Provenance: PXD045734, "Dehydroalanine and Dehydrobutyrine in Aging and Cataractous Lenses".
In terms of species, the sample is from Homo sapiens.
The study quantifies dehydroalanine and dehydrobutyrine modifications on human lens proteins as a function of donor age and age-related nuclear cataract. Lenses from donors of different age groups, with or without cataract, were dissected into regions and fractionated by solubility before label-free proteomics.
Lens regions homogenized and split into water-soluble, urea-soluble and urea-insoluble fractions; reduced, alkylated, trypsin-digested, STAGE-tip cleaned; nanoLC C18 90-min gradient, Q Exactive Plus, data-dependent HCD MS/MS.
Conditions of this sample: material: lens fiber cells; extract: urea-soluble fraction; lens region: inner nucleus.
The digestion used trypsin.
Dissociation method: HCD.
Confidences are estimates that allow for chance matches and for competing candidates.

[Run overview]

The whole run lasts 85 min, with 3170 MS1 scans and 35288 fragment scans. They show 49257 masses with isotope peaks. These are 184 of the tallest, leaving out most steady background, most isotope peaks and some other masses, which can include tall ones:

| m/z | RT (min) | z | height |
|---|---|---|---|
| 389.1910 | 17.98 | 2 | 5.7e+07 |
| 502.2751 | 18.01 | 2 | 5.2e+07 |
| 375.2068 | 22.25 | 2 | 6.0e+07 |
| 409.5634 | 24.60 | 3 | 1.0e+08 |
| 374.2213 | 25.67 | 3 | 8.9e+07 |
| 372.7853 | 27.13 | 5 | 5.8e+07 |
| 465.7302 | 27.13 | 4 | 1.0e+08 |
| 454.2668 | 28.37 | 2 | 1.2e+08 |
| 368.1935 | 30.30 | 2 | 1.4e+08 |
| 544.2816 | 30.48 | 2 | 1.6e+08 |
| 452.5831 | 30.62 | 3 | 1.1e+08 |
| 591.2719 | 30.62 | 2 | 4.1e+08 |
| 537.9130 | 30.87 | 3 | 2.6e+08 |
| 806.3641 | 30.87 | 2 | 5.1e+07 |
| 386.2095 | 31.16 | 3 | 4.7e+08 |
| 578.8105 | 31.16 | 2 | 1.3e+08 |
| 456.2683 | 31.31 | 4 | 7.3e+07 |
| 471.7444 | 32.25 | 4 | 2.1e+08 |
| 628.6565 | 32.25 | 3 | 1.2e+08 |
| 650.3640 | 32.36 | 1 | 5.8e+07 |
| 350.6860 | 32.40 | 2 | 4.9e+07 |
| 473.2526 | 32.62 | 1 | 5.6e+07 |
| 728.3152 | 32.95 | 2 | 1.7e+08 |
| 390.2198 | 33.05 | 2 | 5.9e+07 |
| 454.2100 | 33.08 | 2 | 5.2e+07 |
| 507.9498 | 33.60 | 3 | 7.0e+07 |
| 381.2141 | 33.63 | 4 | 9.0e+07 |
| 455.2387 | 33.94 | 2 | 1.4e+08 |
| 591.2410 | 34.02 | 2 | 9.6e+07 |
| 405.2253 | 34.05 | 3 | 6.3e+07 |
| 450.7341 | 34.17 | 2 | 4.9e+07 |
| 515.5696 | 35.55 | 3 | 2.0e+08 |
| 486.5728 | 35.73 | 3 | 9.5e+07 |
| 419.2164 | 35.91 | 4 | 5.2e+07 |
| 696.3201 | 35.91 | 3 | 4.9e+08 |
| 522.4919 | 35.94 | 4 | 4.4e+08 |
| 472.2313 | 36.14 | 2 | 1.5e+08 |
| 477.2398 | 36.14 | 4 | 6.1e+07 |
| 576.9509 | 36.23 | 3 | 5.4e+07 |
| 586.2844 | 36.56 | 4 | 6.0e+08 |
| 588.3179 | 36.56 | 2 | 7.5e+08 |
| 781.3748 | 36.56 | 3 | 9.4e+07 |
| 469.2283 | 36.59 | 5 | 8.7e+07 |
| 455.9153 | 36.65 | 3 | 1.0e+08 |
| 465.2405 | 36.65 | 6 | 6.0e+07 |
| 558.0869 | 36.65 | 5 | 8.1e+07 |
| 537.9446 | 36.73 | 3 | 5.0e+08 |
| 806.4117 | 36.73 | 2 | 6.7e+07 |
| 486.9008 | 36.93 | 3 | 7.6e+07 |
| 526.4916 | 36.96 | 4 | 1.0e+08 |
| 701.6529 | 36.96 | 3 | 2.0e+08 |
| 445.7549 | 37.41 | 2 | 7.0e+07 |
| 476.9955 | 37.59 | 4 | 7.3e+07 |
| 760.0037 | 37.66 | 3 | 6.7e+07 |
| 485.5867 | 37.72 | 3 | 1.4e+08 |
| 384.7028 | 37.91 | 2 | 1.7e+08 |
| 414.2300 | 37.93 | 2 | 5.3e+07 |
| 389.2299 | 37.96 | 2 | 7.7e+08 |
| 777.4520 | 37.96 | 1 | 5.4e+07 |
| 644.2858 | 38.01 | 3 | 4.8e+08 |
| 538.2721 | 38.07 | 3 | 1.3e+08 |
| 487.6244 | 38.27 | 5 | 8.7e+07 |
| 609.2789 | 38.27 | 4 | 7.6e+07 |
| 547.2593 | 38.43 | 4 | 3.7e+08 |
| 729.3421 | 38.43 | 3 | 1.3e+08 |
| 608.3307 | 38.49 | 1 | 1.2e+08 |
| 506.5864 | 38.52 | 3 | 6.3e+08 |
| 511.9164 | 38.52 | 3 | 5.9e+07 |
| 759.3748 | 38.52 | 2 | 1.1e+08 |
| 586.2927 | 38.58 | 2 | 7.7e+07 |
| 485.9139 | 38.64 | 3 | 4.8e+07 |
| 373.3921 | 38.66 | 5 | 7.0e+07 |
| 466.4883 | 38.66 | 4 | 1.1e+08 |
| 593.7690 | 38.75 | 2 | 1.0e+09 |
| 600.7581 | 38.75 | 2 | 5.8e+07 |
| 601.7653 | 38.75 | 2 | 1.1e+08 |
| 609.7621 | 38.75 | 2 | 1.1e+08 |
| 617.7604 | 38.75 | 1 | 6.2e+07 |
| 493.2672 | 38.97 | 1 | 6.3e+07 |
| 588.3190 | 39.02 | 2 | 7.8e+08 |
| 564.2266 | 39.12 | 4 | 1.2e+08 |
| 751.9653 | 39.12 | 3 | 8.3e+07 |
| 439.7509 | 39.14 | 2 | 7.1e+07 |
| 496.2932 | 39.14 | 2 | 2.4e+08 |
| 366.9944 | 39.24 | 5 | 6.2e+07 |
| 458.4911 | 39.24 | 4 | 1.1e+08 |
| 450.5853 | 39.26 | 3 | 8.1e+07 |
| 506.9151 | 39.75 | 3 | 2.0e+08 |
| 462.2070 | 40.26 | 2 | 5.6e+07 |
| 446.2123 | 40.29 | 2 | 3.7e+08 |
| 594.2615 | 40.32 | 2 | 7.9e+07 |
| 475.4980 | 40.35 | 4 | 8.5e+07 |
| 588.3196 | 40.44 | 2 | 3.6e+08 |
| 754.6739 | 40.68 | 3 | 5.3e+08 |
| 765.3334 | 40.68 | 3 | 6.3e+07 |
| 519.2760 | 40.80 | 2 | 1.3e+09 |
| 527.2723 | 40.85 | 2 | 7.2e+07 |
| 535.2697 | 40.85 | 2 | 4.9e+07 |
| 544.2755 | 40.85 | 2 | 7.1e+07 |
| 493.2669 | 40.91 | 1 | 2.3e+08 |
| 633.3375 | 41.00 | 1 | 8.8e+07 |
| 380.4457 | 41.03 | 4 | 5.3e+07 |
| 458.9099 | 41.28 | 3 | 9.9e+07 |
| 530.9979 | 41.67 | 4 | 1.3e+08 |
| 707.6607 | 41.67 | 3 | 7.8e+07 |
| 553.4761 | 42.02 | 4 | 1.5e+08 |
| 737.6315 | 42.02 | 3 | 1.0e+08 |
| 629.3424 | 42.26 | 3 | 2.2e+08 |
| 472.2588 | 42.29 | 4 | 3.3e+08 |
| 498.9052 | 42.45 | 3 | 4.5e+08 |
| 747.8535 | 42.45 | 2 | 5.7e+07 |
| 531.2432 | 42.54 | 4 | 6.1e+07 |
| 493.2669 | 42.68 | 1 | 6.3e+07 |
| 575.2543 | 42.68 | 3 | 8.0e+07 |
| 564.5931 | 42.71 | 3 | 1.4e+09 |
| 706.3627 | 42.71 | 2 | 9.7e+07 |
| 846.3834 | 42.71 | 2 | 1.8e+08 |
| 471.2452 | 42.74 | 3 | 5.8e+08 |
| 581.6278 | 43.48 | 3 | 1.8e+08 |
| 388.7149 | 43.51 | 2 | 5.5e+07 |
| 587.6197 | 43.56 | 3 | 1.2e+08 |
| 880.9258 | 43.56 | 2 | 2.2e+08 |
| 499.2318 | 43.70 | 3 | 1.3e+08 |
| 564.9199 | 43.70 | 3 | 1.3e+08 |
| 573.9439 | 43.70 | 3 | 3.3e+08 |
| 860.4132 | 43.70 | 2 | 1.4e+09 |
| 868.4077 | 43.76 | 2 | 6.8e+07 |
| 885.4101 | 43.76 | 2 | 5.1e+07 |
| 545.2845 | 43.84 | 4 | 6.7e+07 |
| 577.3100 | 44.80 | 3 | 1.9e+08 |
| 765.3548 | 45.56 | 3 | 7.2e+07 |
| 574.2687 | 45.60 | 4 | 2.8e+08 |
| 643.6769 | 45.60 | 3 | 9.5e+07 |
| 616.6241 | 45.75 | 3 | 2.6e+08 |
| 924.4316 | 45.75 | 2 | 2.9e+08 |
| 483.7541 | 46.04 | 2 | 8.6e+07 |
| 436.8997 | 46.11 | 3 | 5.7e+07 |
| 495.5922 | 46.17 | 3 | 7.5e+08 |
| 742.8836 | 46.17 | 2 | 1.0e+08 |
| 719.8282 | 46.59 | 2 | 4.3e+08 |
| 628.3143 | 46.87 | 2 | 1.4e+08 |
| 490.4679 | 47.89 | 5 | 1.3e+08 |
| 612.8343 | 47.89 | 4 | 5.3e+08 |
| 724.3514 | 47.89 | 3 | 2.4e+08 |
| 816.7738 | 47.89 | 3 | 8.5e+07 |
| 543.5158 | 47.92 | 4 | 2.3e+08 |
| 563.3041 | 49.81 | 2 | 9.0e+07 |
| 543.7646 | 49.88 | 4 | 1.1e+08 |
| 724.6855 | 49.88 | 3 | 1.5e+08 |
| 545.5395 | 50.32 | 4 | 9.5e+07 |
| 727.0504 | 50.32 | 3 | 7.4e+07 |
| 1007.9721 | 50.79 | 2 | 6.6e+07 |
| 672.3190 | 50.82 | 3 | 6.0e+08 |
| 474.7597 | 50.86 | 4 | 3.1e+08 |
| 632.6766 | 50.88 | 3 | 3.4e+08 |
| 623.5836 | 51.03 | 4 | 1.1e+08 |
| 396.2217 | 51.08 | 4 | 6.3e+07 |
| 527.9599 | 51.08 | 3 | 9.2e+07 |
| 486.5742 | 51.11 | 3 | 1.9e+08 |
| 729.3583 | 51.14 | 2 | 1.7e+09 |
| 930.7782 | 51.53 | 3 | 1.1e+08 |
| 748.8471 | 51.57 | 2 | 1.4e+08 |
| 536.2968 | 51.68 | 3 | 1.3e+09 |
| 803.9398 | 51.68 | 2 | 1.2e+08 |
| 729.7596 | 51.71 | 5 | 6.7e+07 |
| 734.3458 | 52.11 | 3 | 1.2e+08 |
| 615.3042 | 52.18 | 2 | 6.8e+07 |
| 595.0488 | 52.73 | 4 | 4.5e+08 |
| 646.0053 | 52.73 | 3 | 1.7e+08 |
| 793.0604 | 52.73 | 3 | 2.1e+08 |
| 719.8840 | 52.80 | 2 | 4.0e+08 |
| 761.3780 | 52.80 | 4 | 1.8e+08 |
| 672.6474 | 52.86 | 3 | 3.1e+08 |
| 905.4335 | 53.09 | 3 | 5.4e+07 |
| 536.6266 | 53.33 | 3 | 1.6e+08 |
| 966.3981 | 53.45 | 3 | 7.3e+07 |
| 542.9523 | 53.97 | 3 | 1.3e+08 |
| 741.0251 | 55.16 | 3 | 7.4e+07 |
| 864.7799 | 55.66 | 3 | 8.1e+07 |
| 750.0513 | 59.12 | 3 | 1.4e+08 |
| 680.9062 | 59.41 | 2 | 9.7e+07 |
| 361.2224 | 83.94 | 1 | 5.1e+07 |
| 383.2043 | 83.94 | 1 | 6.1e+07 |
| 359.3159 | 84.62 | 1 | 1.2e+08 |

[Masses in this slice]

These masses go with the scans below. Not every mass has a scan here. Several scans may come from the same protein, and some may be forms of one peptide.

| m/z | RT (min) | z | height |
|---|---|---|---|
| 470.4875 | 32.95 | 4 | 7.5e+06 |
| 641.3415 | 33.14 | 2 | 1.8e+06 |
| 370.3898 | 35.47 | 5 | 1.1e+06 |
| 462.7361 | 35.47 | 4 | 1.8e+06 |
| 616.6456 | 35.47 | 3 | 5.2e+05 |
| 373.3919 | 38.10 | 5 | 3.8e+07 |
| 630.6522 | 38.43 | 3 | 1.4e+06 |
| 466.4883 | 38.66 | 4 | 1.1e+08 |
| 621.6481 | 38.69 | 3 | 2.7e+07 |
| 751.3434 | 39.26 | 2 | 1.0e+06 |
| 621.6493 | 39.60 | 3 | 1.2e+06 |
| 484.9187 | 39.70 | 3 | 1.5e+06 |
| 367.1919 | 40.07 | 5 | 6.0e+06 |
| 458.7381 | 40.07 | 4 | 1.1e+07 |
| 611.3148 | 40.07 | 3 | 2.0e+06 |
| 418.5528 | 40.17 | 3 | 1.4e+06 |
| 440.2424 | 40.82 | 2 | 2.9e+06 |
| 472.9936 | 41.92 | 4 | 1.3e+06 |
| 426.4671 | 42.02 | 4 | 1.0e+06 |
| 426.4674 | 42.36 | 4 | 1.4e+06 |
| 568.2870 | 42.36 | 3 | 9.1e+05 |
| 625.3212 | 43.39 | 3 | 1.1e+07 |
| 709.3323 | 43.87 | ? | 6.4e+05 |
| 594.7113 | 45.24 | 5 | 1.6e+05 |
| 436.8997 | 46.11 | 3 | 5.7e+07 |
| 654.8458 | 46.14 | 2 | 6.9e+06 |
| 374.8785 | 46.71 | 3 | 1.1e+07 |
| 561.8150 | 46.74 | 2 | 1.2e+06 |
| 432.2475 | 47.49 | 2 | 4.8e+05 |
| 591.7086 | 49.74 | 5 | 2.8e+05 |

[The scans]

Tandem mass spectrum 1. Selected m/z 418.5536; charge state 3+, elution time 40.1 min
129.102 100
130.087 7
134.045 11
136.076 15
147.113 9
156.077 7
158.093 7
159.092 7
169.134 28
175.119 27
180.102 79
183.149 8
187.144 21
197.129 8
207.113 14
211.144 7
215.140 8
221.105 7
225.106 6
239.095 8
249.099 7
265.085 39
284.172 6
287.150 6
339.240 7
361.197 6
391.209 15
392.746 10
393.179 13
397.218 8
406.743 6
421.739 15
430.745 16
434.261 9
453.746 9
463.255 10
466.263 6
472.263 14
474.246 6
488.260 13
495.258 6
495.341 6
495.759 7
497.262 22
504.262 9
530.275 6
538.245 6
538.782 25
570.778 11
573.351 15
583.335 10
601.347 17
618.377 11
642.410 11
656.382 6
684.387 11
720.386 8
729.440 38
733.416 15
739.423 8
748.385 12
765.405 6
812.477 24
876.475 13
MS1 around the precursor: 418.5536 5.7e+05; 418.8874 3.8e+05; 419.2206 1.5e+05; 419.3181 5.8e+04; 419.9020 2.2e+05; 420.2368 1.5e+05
Peptide call: LM(ox)SFRPIKMD
Match confidence: very likely
Alternatives: n/a
What each peak is: y2+ (265.085), y9-CH4SO++ (538.782), y8++ (497.262), y3+ (393.179), b6+ (748.385), y1+ (134.045), b6-CH4SO+ (684.387), y9++ (570.778), y7++ (453.746), b2-CH4SO+ (197.129), precursor-CH4SO+++ (397.218), a6+ (720.386)

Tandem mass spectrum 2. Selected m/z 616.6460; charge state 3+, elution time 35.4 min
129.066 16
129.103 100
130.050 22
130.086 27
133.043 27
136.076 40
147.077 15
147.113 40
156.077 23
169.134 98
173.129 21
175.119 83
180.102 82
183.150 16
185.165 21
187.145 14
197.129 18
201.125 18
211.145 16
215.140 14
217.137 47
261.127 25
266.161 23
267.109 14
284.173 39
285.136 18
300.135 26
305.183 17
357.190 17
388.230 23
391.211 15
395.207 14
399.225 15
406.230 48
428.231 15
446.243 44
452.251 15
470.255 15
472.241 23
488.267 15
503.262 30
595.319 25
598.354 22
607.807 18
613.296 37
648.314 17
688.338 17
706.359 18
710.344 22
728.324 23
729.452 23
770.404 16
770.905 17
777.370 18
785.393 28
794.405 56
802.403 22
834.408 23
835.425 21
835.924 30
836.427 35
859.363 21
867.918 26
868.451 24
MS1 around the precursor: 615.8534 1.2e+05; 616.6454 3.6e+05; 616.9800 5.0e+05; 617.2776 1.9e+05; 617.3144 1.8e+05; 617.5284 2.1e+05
Relative to scan 1, this peptide measures about 594.28 Da heavier. Shifted by that mass, divided by the ion's charge: that scan's y1+ to 728.324 (y6+ here), y2+ to 859.363 (y7+ here), y8++ to 794.405 (y13++ here), y9++ to 867.918 (y14++ here).
Peptide call: LM(ox)SFRPIKMDAQ(deam)EHK
Match confidence: very likely
Alternatives: n/a
What each peak is: y1-H2O+ (129.103), y13++ (794.405), y1+ (147.113), y2+ (284.173), y5+ (613.296), y14-CH4SO++ isotope (836.427), y14-CH4SO++ (835.924), y13-H2O++ (785.393), y1-NH3+ (130.086), y14++ (867.918), b2+ (261.127), y6+ (728.324), y2-H2O+ (266.161), y7+ (859.363), b2-CH4SO+ (197.129), y3-H2O+ (395.207)

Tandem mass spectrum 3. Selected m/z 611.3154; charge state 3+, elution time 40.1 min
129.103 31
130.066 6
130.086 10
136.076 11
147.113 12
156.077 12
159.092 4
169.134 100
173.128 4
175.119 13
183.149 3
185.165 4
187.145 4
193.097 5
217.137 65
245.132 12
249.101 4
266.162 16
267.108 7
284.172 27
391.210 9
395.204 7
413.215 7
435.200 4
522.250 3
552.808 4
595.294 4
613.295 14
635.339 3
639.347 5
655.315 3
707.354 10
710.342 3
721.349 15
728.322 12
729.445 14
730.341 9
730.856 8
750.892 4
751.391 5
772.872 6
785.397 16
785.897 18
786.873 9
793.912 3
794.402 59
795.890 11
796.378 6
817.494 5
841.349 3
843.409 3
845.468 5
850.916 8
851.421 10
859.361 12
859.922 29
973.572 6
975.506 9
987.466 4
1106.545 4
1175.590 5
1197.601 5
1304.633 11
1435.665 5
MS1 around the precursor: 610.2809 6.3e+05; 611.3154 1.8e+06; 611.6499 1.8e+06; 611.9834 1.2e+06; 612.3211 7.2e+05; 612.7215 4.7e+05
Relative to scan 2, this peptide measures about 15.99 Da lighter. The peaks in common include scan 2's y1+, y2+, y5+, y6+, y7+ and y13++. Shifted by that mass, divided by the ion's charge: that scan's b2+ to 245.132, y14++ to 859.922.
Peptide call: LMSFRPIKMDAQ(deam)EHK
Match confidence: near certain
Alternatives: n/a
What each peak is: a2+ (217.137), y13++ (794.402), y1-H2O+ (129.103), y14++ (859.922), y2+ (284.172), y13-NH3++ (785.897), y13-H2O++ (785.397), y2-H2O+ (266.162), y5+ (613.295), y6+ (728.322), b2+ (245.132), y1+ (147.113), y7+ (859.361), y14-H2O++ isotope (851.421), y1-NH3+ (130.086), internal-SFR (391.210), y14-H2O++ (850.916), internal-EH (267.108), y3+ (413.215), y3-H2O+ (395.204), b8+ (973.572), b7+ (845.468), y12++ isotope (751.391), y10+ (1197.601), b9++ (552.808), y12++ (750.892), internal-EH-H2O (249.101), y8+ (987.466), b5+ (635.339), b14++ (843.409), internal-MSFR (522.250), y7-H2O+ (841.349)

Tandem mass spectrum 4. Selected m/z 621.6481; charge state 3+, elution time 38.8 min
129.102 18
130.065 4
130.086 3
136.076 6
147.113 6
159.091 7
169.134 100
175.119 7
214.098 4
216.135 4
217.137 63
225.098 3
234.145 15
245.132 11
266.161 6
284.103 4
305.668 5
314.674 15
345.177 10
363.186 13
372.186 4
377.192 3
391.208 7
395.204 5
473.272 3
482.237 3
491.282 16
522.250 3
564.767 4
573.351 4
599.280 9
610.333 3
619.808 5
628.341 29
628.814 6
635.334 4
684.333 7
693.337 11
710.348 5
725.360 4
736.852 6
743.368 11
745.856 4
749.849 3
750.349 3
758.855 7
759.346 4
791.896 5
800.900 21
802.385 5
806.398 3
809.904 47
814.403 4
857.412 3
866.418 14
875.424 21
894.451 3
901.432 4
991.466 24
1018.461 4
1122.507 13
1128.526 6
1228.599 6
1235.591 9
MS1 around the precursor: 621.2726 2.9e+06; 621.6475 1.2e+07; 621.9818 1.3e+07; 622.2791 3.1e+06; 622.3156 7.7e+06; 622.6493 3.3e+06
Peptide call: LMSFRPIKM(diox)DAQEHK
Match confidence: toss-up
Alternatives: n/a
What each peak is: a2+ (217.137), y13++ (809.904), y14++ (875.424), y13-H2O++ (800.900), y1-H2O+ (129.102), y14-H2O++ (866.418), b2+ (245.132), internal-SFR (391.208), y2-H2O+ (266.161), y1+ (147.113), y10+ (1228.599), y3-H2O+ (395.204), y8+ (1018.461), b5+ (635.334), internal-MSFR (522.250), y1-NH3+ (130.086)

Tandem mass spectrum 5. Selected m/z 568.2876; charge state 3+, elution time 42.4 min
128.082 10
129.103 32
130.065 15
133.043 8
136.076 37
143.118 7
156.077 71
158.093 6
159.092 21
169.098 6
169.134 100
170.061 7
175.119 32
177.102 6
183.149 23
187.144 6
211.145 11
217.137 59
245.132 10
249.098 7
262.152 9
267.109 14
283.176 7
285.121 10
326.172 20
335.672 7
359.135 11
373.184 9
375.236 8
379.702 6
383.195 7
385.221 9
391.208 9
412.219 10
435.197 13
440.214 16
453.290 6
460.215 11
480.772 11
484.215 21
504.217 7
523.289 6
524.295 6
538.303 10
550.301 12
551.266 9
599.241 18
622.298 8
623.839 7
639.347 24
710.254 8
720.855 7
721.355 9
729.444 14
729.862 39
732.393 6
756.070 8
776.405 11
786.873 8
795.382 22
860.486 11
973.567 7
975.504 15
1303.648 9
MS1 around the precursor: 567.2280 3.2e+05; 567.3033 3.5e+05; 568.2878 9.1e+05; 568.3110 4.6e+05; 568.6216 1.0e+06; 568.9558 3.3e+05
Relative to scan 3, the neutral mass is about 129.08 Da lighter. The peaks in common include that scan's b2+ and b8+. Shifted by that mass, divided by the ion's charge: scan 3's y5+ to 484.215 (y4+ here), y6+ to 599.241 (y5+ here), y13++ to 729.862 (y12++ here), y14++ to 795.382 (y13++ here).
Peptide call: LMSFRPIKMDAQEH
Match confidence: near certain
Alternatives: n/a
What each peak is: y1+ (156.077), a2+ (217.137), y12++ (729.862), y13++ (795.382), y4+ (484.215), y5+ (599.241), y2-H2O+ (267.109), b2+ (245.132), y2+ (285.121), internal-SFR (391.208), y12-NH3++ (721.355), y13-NH3++ (786.873), b8+ (973.567), y12-H2O++ (720.855), b6+ (732.393)

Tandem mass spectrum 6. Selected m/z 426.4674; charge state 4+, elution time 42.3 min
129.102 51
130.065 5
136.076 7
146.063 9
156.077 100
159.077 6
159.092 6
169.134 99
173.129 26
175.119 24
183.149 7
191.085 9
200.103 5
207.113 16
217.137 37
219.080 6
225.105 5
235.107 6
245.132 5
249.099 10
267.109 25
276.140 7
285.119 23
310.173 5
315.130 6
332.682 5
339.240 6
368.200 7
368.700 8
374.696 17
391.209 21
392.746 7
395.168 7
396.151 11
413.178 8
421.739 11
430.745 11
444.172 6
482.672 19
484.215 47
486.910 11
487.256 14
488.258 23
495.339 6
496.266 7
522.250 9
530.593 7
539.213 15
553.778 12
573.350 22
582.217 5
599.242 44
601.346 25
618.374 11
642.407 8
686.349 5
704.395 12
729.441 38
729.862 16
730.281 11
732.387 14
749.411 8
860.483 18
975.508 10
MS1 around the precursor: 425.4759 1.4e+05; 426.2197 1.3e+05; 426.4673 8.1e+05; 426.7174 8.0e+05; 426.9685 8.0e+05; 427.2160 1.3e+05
Same neutral mass as scan 5, in a different charge state and at about the same time. The peaks in common include scan 5's b2+, b6+, y1+, y2+, y4+, y5+ and y12++.
Peptide call: LMSFRPIKMDAQEH
Match confidence: very likely
Alternatives: n/a
What each peak is: y1+ (156.077), y4+ (484.215), y5+ (599.242), a2+ (217.137), y2-H2O+ (267.109), y2+ (285.119), internal-SFRP (488.258), internal-SFR (391.209), y12++ (729.862), b6+ (732.387), a6+ (704.395), y12+++ (486.910), y3-NH3+ (396.151), y6+ (730.281), internal-MSFR (522.250), y3+ (413.178), y3-H2O+ (395.168), y13+++ (530.593), internal-DAQE (444.172), internal-DAQ (315.130), internal-PIK (339.240), internal-RPIK (495.339), y5-NH3+ (582.217), b2+ (245.132), y11++ (686.349)

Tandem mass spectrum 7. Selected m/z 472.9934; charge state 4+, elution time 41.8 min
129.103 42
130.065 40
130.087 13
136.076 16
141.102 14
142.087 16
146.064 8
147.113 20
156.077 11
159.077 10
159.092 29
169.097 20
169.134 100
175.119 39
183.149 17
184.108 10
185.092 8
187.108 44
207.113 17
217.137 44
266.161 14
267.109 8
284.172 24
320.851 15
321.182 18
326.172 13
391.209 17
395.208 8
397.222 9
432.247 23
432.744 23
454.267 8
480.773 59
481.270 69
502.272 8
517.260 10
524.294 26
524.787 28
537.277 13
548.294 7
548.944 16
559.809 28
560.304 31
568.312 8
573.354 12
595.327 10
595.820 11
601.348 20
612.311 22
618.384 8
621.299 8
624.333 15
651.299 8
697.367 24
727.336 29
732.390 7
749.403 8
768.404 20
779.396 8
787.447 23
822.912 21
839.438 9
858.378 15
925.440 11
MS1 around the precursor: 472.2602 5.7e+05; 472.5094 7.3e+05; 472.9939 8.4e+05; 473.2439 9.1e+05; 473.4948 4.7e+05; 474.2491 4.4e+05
Against scan 3, the neutral mass is about 57.02 Da heavier. Shared peaks include that scan's y1+ and y2+. Shifted by that mass, divided by the ion's charge: scan 3's y12++ to 779.396, y13++ to 822.912.
Peptide call: LMSFRPIK(cm)MDAQEHK
Match confidence: likely
Alternatives: n/a
What each peak is: a2+ (217.137), y1-H2O+ (129.103), y6+ (727.336), y2+ (284.172), y5+ (612.311), y13++ (822.912), y1+ (147.113), y3++ (207.113), y13+++ (548.944), y7+ (858.378), y2-H2O+ (266.161), y1-NH3+ (130.087), y12++ (779.396), y3-H2O+ (395.208), b6+ (732.390)

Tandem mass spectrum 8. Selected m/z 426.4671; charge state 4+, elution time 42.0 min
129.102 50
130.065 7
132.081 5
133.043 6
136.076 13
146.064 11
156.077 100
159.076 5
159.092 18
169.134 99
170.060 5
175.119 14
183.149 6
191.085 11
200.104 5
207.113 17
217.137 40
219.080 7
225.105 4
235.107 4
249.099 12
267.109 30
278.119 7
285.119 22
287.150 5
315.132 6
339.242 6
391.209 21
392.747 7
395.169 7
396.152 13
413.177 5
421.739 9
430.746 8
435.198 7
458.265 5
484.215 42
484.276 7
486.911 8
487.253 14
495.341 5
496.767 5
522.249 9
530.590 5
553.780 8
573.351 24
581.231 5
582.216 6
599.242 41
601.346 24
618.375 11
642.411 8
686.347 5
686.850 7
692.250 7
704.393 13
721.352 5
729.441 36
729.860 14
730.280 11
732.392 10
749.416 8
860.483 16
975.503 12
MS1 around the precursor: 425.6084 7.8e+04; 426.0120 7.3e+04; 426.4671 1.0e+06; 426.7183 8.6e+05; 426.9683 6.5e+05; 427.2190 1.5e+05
The same precursor as scan 6 and at about the same time. The peaks in common include scan 6's y3+, y4+, y5+, y6+, y11++, y12++, y12+++ and y13+++.
Peptide call: LMSFRPIKMDAQEH
Match confidence: very likely
Alternatives: n/a
What each peak is: y1+ (156.077), y4+ (484.215), y5+ (599.242), a2+ (217.137), y2-H2O+ (267.109), y2+ (285.119), internal-SFR (391.209), y12++ (729.860), a6+ (704.393), y3-NH3+ (396.152), y6+ (730.280), b6+ (732.392), internal-MSFR (522.249), y12+++ (486.911), y11++ isotope (686.850), y3-H2O+ (395.169), y5-NH3+ (582.216), internal-DAQ (315.132), internal-PIK (339.242), internal-RPIK (495.341), y13+++ (530.590), y12-NH3++ (721.352), y11++ (686.347), y5-H2O+ (581.231), y3+ (413.177)

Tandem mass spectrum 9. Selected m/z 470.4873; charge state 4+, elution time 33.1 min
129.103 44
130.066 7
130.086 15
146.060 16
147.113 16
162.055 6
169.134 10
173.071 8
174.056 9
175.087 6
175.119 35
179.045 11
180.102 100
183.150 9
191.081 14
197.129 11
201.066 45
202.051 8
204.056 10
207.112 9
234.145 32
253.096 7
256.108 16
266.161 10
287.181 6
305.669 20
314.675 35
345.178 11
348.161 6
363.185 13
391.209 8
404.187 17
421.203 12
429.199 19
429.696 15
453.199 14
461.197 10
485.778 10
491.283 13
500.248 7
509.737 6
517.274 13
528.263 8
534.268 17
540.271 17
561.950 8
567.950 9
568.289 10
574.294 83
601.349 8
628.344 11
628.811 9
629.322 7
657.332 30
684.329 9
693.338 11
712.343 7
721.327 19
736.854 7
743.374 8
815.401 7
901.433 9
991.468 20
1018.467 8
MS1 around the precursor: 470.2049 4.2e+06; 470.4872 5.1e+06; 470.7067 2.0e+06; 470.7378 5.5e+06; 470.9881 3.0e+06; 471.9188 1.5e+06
Peptide call: none found

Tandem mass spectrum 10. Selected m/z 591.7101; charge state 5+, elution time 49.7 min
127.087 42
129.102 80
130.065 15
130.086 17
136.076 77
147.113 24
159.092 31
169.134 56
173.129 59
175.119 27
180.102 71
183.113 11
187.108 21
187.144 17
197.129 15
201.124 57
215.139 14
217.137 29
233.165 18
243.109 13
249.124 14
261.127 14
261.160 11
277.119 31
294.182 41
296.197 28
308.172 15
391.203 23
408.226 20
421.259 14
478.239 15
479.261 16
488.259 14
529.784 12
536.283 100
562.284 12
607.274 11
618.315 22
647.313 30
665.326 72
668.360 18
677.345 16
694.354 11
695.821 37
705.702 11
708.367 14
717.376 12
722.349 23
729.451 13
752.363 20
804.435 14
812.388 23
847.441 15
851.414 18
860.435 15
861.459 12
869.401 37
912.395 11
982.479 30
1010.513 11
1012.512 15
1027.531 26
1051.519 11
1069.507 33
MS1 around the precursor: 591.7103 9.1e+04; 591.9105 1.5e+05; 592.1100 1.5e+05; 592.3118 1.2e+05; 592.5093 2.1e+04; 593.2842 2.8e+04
Peptide call: LM(ox)SFRPIKMDAQEHKISLFEGANFK isolated at M+1
Match confidence: likely
Alternatives: LM(ox)SFRPIKMDAQ(deam)EHKISLFEGANFK [long shot]
Deamidation and a 13C precursor both add about 1 Da.
What each peak is, taking the likeliest candidate: y5+ (536.283), y1-H2O+ (129.102), y6+ (665.326), y2+ (294.182), y6-H2O+ (647.313), y1+ (147.113), y7+ (812.388), y3-NH3+ (391.203), b10++ (618.315), y3+ (408.226), y1-NH3+ (130.086), y4+ (479.261), b2-CH4SO+ (197.129), y9+ (1012.512), b2+ (261.127), internal-SFRP (488.259), internal-GAN (243.109), b7+ (861.459)

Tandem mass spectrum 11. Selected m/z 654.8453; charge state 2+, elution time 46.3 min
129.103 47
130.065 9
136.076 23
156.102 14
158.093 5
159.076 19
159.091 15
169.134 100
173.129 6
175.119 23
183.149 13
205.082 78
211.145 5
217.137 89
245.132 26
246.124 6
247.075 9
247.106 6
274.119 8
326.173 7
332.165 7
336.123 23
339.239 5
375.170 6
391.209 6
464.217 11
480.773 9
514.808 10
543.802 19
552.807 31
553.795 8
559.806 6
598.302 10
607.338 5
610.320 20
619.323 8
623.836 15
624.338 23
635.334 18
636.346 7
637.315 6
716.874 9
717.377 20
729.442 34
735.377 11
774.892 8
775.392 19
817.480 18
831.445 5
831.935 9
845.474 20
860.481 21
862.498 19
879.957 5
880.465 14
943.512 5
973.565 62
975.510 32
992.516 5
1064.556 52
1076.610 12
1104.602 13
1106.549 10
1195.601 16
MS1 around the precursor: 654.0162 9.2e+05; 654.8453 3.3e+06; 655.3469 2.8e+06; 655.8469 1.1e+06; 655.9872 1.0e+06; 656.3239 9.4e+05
Against scan 6, this peptide measures about 394.16 Da lighter. The peaks in common include scan 6's b2+. Shifted by that mass: scan 6's y5+ to 205.082 (y2+ here), y6+ to 336.123 (y3+ here).
Peptide call: LMSFRPIKMDA
Match confidence: near certain
Alternatives: n/a
What each peak is: a2+ (217.137), y2+ (205.082), b8+ (973.565), y9+ (1064.556), b9++ (552.807), b2+ (245.132), y3+ (336.123), b7+ (845.474), b10++ (610.320), b9-H2O++ (543.802), b5+ (635.334), a7+ (817.480), y10+ (1195.601), internal-PI-CO (183.149), b9+ (1104.602), a9+ (1076.610), y4+ (464.217), y10++ (598.302), internal-MD (247.075), b3+ (332.165), internal-SFR (391.209), internal-KMD (375.170), internal-PIK (339.239), internal-PI (211.145), a5+ (607.338)

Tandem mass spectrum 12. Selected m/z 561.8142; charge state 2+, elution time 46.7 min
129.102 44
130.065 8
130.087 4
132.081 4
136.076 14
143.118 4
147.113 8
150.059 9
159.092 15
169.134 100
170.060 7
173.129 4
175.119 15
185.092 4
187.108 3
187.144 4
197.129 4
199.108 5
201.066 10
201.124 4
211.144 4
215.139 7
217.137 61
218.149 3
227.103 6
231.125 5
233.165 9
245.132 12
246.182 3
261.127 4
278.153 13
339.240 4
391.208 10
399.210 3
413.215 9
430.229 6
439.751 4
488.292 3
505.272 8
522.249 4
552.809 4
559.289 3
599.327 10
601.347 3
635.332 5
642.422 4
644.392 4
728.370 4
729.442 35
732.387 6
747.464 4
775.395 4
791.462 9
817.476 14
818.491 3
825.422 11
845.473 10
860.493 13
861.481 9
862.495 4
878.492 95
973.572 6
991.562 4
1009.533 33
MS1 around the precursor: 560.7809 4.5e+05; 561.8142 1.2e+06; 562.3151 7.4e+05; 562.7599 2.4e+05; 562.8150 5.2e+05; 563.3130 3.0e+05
Compared with scan 11, the neutral mass is about 186.06 Da lighter. Recurring here: scan 11's b2+, b5+, b7+ and b8+. Shifted by that mass, divided by the ion's charge: scan 11's y3+ to 150.059 (y1+ here), y4+ to 278.153 (y2+ here), y9+ to 878.492 (y7+ here), y10+ to 1009.533 (y8+ here), y10++ to 505.272 (y8++ here).
Peptide call: LMSFRPIKM
Match confidence: near certain
Alternatives: n/a
What each peak is: y7+ (878.492), a2+ (217.137), y8+ (1009.533), a7+ (817.476), y2+ (278.153), b2+ (245.132), b7+ (845.473), internal-SFR (391.208), y6+ (791.462), y1+ (150.059), y8++ (505.272), b8+ (973.572), b6+ (732.387), b5+ (635.332), y7++ (439.751), precursor-H2O++ (552.809), internal-MSFR (522.249), y2-NH3+ (261.127), internal-PI (211.144), internal-PIK (339.240), y5+ (644.392), y4+ (488.292)

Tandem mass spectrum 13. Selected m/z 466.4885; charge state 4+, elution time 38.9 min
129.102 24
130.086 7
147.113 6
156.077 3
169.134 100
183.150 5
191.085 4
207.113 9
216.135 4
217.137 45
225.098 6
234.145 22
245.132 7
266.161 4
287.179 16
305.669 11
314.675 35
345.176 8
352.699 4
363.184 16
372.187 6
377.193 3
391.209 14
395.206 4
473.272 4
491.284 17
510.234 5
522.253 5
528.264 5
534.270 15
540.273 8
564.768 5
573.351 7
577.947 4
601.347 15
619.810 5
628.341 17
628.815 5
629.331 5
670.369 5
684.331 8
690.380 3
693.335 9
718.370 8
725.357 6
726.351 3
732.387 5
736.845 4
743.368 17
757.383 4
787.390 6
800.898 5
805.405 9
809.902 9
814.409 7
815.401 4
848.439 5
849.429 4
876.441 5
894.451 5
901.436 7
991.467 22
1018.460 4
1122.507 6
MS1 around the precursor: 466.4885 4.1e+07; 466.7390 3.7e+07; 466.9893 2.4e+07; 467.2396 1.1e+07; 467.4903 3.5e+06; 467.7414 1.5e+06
Peptide call: LMSFRPIKM(diox)DAQEHK
Match confidence: toss-up
Alternatives: n/a
What each peak is: a2+ (217.137), y1-H2O+ (129.102), y3++ (207.113), y13++ (809.902), y13+++ (540.273), y1-NH3+ (130.086), b2+ (245.132), y1+ (147.113), y13-H2O++ (800.898), b6+ (732.387), y2-H2O+ (266.161), y8+ (1018.460), y3-H2O+ (395.206), y12-H2O++ (757.383)

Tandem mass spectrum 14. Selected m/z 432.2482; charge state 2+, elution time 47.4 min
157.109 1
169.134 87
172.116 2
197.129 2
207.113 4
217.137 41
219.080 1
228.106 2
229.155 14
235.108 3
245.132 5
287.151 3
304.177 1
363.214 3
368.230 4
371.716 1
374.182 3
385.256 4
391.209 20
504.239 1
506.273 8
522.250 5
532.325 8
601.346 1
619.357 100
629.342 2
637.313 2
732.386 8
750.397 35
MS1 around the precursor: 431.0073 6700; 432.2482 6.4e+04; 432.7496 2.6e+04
Relative to scan 12, this peptide measures about 259.13 Da lighter. Shared peaks include that scan's b2+ and b6+. Shifted by that mass: scan 12's y4+ to 229.155 (y2+ here), y5+ to 385.256 (y3+ here), y6+ to 532.325 (y4+ here), y7+ to 619.357 (y5+ here), y8+ to 750.397 (y6+ here).
Peptide call: LMSFRPI
Match confidence: near certain
Alternatives: n/a
What each peak is: y5+ (619.357), a2+ (217.137), y6+ (750.397), internal-SFR (391.209), y2+ (229.155), y4+ (532.325), b6+ (732.386), b2+ (245.132), internal-MSFR (522.250), internal-SF-CO (207.113), y3-NH3+ (368.230), y3+ (385.256), internal-SF (235.108), internal-FR (304.177), y5-H2O+ (601.346), internal-MS (219.080)

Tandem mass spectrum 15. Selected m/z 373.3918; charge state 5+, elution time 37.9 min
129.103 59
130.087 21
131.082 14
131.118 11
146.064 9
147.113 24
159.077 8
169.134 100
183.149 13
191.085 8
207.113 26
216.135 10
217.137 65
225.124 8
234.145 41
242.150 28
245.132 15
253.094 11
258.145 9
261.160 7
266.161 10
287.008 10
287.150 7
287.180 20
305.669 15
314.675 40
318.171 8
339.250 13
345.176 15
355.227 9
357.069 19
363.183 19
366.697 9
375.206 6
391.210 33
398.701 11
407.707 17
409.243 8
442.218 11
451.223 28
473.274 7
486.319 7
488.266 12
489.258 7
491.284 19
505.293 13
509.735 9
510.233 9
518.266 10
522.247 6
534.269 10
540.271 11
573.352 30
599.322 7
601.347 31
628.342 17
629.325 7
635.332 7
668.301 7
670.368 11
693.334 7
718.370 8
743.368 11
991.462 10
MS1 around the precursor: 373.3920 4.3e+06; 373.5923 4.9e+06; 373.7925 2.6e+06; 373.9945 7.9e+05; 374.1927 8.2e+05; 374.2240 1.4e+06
Peptide call: LMSFRPIKM(diox)DAQEHK
Match confidence: toss-up
Alternatives: n/a
What each peak is: a2+ (217.137), y1-H2O+ (129.103), y3++ (207.113), y1+ (147.113), y1-NH3+ (130.087), b2+ (245.132), y13+++ (540.271), y2-H2O+ (266.161), y8++ isotope (510.233), b6++ (366.697), y8++ (509.735), b5++ (318.171), b5+ (635.332)

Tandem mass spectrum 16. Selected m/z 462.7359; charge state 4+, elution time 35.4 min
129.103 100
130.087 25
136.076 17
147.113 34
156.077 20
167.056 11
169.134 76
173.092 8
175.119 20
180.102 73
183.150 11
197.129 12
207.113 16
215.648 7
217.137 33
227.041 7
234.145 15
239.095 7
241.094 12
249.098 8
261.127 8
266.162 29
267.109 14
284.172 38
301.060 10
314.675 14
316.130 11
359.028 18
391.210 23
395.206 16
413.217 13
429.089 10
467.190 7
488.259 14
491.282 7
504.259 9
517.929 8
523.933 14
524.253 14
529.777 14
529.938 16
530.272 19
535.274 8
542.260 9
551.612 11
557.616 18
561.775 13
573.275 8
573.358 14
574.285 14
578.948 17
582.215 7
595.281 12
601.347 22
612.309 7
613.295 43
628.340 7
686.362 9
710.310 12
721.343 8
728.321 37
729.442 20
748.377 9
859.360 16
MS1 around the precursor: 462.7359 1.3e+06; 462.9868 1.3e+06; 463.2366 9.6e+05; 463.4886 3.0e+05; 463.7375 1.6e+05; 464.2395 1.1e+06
The same neutral mass as scan 2, in a different charge state and at about the same time. Shared peaks include scan 2's b2+, y1+, y2+, y5+, y6+ and y7+.
Peptide call: LM(ox)SFRPIKMDAQ(deam)EHK
Match confidence: very likely
Alternatives: n/a
What each peak is: y1-H2O+ (129.103), y5+ (613.295), y2+ (284.172), y6+ (728.321), y1+ (147.113), y2-H2O+ (266.162), y1-NH3+ (130.087), internal-SFR (391.210), y13+++ isotope (530.272), y14+++ (578.948), y3-H2O+ (395.206), y7+ (859.360), y13+++ (529.938), y3++ (207.113), y4-H2O+ (524.253), internal-SFRP (488.259), y3+ (413.217), y6-H2O+ (710.310), b2-CH4SO+ (197.129), y5-H2O+ (595.281), y4+ (542.260), b6+ (748.377), b2+ (261.127), internal-AQ(deam)EH (467.190)

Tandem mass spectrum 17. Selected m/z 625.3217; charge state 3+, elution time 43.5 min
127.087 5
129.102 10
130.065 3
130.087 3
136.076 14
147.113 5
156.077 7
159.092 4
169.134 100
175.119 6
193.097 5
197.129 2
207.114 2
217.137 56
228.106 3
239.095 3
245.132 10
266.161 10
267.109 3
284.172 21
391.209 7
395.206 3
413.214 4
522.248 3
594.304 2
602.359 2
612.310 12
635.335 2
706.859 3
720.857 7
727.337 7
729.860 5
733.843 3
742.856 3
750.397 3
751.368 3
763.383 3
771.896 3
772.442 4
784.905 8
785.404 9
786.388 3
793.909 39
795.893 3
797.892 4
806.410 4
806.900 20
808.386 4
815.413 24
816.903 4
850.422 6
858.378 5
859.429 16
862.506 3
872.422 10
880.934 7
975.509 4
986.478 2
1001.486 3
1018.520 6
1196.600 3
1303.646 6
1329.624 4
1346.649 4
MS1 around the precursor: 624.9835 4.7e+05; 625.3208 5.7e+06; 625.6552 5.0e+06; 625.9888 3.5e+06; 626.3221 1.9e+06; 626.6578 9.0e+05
Peptide call: unassigned

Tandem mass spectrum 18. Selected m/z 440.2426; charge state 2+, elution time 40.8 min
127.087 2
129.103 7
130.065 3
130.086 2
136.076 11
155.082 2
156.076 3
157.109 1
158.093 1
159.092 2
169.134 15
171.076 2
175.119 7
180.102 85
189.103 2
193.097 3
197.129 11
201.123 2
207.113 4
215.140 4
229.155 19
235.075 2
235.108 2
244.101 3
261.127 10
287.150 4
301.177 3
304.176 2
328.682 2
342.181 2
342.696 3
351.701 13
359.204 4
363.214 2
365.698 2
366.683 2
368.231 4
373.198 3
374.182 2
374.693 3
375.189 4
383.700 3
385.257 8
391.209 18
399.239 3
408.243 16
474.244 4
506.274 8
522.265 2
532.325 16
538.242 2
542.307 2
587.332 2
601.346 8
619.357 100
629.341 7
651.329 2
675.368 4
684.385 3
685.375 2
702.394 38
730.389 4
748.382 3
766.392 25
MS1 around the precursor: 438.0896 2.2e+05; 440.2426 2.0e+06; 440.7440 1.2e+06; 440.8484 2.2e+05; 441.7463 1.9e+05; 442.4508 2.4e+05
Relative to scan 14, the neutral mass is about 15.99 Da heavier. Shared peaks include scan 14's y2+, y3+, y4+ and y5+. Moved by the same mass: that scan's b2+ to 261.127, b6+ to 748.382, y6+ to 766.392.
Peptide call: LM(ox)SFRPI
Match confidence: near certain
Alternatives: n/a
What each peak is: y5+ (619.357), y6-CH4SO+ (702.394), y6+ (766.392), y2+ (229.155), internal-SFR (391.209), precursor-CH4SO++ (408.243), y4+ (532.325), y6-CH4SO++ (351.701), b2-CH4SO+ (197.129), b2+ (261.127), y3+ (385.257), y5-H2O+ (601.346), y3-NH3+ (368.231), y6-NH3++ (375.189), b6+ (748.382), y5-H2O++ (301.177), b6-CH4SO+ (684.385), b6++ (374.693), y6++ (383.700), internal-SFR-H2O (373.198), internal-M(ox)SFR (538.242), b5-CH4SO+ (587.332), b5+ (651.329)

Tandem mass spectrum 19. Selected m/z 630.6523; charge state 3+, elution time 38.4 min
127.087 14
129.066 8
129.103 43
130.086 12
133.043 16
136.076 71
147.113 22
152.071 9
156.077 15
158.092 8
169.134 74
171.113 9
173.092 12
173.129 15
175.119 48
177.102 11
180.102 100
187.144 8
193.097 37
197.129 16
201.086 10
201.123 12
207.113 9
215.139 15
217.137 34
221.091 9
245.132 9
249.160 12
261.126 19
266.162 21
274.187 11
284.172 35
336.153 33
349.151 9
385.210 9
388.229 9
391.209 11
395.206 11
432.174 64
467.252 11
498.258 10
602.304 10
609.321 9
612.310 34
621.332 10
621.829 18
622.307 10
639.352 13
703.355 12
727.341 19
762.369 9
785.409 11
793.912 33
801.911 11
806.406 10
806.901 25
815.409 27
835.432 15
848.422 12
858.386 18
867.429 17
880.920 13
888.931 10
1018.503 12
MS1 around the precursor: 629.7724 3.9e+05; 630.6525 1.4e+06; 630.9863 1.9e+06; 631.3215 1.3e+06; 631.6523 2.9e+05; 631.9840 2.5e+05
Against scan 2, this peptide measures about 42.02 Da heavier. The peaks in common include scan 2's b2+, y1+ and y2+. Shifted by that mass, divided by the ion's charge: that scan's y13++ to 815.409, y14++ to 888.931.
Peptide call: LM(ox)SFRPIK(carb)MDAQEHK
Match confidence: likely
Alternatives: n/a
What each peak is: y1-H2O+ (129.103), y2+ (284.172), y5+ (612.310), y13++ (815.409), y13-NH3++ (806.901), y1+ (147.113), y2-H2O+ (266.162), y6+ (727.341), b2+ (261.126), y7+ (858.386), b2-CH4SO+ (197.129), y1-NH3+ (130.086), y3-H2O+ (395.206), y14++ (888.931), y13-H2O++ (806.406), y3++ (207.113), precursor-CH4SO+++ (609.321)

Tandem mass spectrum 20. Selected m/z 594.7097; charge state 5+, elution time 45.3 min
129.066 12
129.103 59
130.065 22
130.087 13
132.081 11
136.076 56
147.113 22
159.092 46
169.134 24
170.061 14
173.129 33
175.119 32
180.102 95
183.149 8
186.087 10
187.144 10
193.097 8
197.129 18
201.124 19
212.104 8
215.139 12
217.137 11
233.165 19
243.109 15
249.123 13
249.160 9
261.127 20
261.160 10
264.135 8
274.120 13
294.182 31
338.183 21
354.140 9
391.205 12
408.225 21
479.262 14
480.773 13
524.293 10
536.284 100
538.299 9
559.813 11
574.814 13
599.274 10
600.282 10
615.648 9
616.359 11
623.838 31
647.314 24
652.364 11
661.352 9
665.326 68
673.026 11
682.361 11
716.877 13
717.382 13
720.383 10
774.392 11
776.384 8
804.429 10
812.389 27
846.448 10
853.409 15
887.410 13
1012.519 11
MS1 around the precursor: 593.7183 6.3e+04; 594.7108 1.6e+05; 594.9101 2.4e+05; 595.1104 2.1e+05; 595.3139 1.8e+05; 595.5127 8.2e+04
Peptide call: LM(ox)SFRPIKM(ox)DAQEHKISLFEGANFK
Match confidence: very likely
Alternatives: n/a
What each peak is: y5+ (536.284), y6+ (665.326), y1-H2O+ (129.103), y2+ (294.182), y7+ (812.389), y6-H2O+ (647.314), y1+ (147.113), y3+ (408.225), b2+ (261.127), b2-CH4SO+ (197.129), internal-GAN (243.109), y4+ (479.262), y1-NH3+ (130.087), y9+ (1012.519), b15+++ (615.648)

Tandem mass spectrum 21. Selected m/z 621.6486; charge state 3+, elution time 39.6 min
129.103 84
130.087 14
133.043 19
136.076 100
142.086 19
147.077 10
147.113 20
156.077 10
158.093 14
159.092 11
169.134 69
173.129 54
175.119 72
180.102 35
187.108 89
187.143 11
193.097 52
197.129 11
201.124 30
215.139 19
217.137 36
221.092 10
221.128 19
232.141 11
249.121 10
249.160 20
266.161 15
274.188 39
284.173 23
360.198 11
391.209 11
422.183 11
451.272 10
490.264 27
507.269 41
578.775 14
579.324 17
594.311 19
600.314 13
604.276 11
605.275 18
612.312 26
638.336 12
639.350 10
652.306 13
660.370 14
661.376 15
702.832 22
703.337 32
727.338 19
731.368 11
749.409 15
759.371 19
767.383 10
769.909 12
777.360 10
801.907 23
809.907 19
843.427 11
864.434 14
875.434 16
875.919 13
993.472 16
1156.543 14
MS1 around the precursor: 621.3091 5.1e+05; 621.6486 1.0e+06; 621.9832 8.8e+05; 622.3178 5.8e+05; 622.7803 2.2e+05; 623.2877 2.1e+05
Peptide call: LM(ox)SFRPIKM(ox)DAQEHK
Match confidence: long shot
Alternatives: LMSFRP(ox)IKM(ox)DAQEHK [long shot]
The doubt is over which residue is modified.
What each peak is, taking the likeliest candidate: y1-H2O+ (129.103), y5+ (612.312), y13++ (801.907), y2+ (284.173), y1+ (147.113), y6+ (727.338), y14++ (875.434), y2-H2O+ (266.161), y1-NH3+ (130.087), precursor-CH4SO+++ (600.314), y13-CH4SO++ (769.909), b2-CH4SO+ (197.129), y14-CH4SO++ (843.427)

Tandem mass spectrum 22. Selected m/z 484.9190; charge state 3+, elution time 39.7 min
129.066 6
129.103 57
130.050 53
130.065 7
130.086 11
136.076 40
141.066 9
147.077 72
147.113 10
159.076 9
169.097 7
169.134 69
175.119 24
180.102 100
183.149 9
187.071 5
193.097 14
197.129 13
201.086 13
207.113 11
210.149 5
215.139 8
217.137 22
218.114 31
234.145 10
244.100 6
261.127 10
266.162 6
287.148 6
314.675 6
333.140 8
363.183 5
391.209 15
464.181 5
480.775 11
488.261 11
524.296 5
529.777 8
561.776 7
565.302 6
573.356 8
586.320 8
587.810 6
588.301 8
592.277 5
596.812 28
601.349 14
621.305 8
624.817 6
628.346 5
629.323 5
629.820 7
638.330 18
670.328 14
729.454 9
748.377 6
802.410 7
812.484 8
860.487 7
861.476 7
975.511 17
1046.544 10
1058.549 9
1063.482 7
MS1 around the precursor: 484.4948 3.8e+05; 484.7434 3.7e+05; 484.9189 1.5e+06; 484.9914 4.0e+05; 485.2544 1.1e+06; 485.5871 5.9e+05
Relative to scan 1, the neutral mass is about 199.10 Da heavier. Shared peaks include scan 1's b6+. Moved by the same mass, divided by the ion's charge: that scan's y1+ to 333.140 (y3+ here), y2+ to 464.181 (y4+ here), y3+ to 592.277 (y5+ here), y8++ to 596.812 (y10++ here), y9++ to 670.328 (y11++ here).
Peptide call: LM(ox)SFRPIKMDAQ
Match confidence: near certain
Alternatives: n/a
What each peak is: y1+ (147.077), y1-NH3+ (130.050), y2+ (218.114), y10++ (596.812), y11-CH4SO++ (638.330), internal-SFR (391.209), y11++ (670.328), b2-CH4SO+ (197.129), y2-NH3+ (201.086), internal-SFRP (488.261), b2+ (261.127), y3+ (333.140), y10-NH3++ (588.301), y7+ (802.410), b6+ (748.377), y10-H2O++ (587.810), y1-H2O+ (129.066), y5+ (592.277), y4+ (464.181)

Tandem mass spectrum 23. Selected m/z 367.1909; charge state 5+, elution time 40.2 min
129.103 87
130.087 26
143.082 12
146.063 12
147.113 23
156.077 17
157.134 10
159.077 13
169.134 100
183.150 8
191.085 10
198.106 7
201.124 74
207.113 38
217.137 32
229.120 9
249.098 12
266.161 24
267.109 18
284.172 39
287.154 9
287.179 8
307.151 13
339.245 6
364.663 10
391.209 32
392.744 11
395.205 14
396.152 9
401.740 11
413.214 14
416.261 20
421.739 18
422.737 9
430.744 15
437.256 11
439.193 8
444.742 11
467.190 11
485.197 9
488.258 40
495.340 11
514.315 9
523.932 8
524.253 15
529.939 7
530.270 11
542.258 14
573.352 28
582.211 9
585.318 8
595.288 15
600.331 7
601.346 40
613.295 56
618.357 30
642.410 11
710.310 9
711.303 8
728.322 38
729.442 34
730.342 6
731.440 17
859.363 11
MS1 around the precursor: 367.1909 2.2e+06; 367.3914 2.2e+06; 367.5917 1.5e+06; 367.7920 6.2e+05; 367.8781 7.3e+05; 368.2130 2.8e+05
The same neutral mass as scan 3, in a different charge state and at about the same time. Shared peaks include that scan's y1+, y2+, y3+, y5+, y6+ and y7+.
Peptide call: LMSFRPIKMDAQ(deam)EHK
Match confidence: near certain
Alternatives: n/a
What each peak is: y1-H2O+ (129.103), y5+ (613.295), internal-IKMD (488.258), y2+ (284.172), y6+ (728.322), y3++ (207.113), internal-SFR (391.209), a2+ (217.137), y1-NH3+ (130.087), y2-H2O+ (266.161), y1+ (147.113), y5-H2O+ (595.288), y4-H2O+ (524.253), y4+ (542.258), y3-H2O+ (395.205), y3+ (413.214), y5++ (307.151), internal-AQ(deam)EH (467.190), y13+++ isotope (530.270), internal-RPIK (495.340), y7+ (859.363), y6++ (364.663), internal-Q(deam)EH (396.152), y6-H2O+ (710.310), internal-FRPI (514.315), y13+++ (529.939), y3-H2O++ (198.106)

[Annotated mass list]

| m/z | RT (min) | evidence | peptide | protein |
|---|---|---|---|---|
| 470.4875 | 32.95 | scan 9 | unknown | - |
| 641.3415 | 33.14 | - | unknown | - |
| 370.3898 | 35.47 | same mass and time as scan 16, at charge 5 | LM(ox)SFRPIKMDAQ(deam)EHK | CRYBB1 |
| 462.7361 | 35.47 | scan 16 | LM(ox)SFRPIKMDAQ(deam)EHK | CRYBB1 |
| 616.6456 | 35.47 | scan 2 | LM(ox)SFRPIKMDAQ(deam)EHK | CRYBB1 |
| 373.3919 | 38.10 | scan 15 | LMSFRPIKM(diox)DAQEHK (only a guess) | CRYBB1, if the peptide is right |
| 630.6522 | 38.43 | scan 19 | LM(ox)SFRPIK(carb)MDAQEHK (uncertain) | CRYBB1, if the peptide is right |
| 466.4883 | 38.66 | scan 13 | LMSFRPIKM(diox)DAQEHK (only a guess) | CRYBB1, if the peptide is right |
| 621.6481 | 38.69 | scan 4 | LMSFRPIKM(diox)DAQEHK (only a guess) | CRYBB1, if the peptide is right |
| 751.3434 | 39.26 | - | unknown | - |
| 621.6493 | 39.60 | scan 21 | LM(ox)SFRPIKM(ox)DAQEHK (only a guess) | CRYBB1, if the peptide is right |
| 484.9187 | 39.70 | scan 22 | LM(ox)SFRPIKMDAQ | CRYBB1 |
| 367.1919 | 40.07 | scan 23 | LMSFRPIKMDAQ(deam)EHK | CRYBB1 |
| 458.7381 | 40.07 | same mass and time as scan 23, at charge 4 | LMSFRPIKMDAQ(deam)EHK | CRYBB1 |
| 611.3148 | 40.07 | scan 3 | LMSFRPIKMDAQ(deam)EHK | CRYBB1 |
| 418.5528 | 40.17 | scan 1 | LM(ox)SFRPIKMD | CRYBB1 |
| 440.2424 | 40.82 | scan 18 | LM(ox)SFRPI | CRYBB1 (or a close relative) |
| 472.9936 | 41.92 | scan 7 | LMSFRPIK(cm)MDAQEHK (uncertain) | CRYBB1, if the peptide is right |
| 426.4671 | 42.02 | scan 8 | LMSFRPIKMDAQEH | CRYBB1 |
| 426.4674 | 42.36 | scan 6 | LMSFRPIKMDAQEH | CRYBB1 |
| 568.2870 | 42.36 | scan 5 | LMSFRPIKMDAQEH | CRYBB1 |
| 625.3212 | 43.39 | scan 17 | unknown | - |
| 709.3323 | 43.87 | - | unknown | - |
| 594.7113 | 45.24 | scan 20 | LM(ox)SFRPIKM(ox)DAQEHKISLFEGANFK | CRYBB1 |
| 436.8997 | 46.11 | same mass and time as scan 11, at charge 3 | LMSFRPIKMDA | CRYBB1 |
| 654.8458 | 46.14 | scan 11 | LMSFRPIKMDA | CRYBB1 |
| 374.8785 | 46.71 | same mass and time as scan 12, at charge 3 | LMSFRPIKM | CRYBB1 |
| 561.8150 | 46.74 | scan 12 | LMSFRPIKM | CRYBB1 |
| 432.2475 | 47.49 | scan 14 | LMSFRPI | CRYBB1 (or a close relative) |
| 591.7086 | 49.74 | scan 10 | LM(ox)SFRPIKMDAQEHKISLFEGANFK isolated at M+1 (uncertain) | CRYBB1 |

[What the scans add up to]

- Scans 1, 2, 3, 5, 6, 8, 10, 11, 12, 14, 16, 18, 20, 22 and 23: 8 peptides of Beta-crystallin B1 (CRYBB1, P53674). These scans cover residues 136-160 of its 252 residues. 1 of the peptides could also come from a close relative. Scans 4, 7, 13, 15, 19 and 21 may belong here too.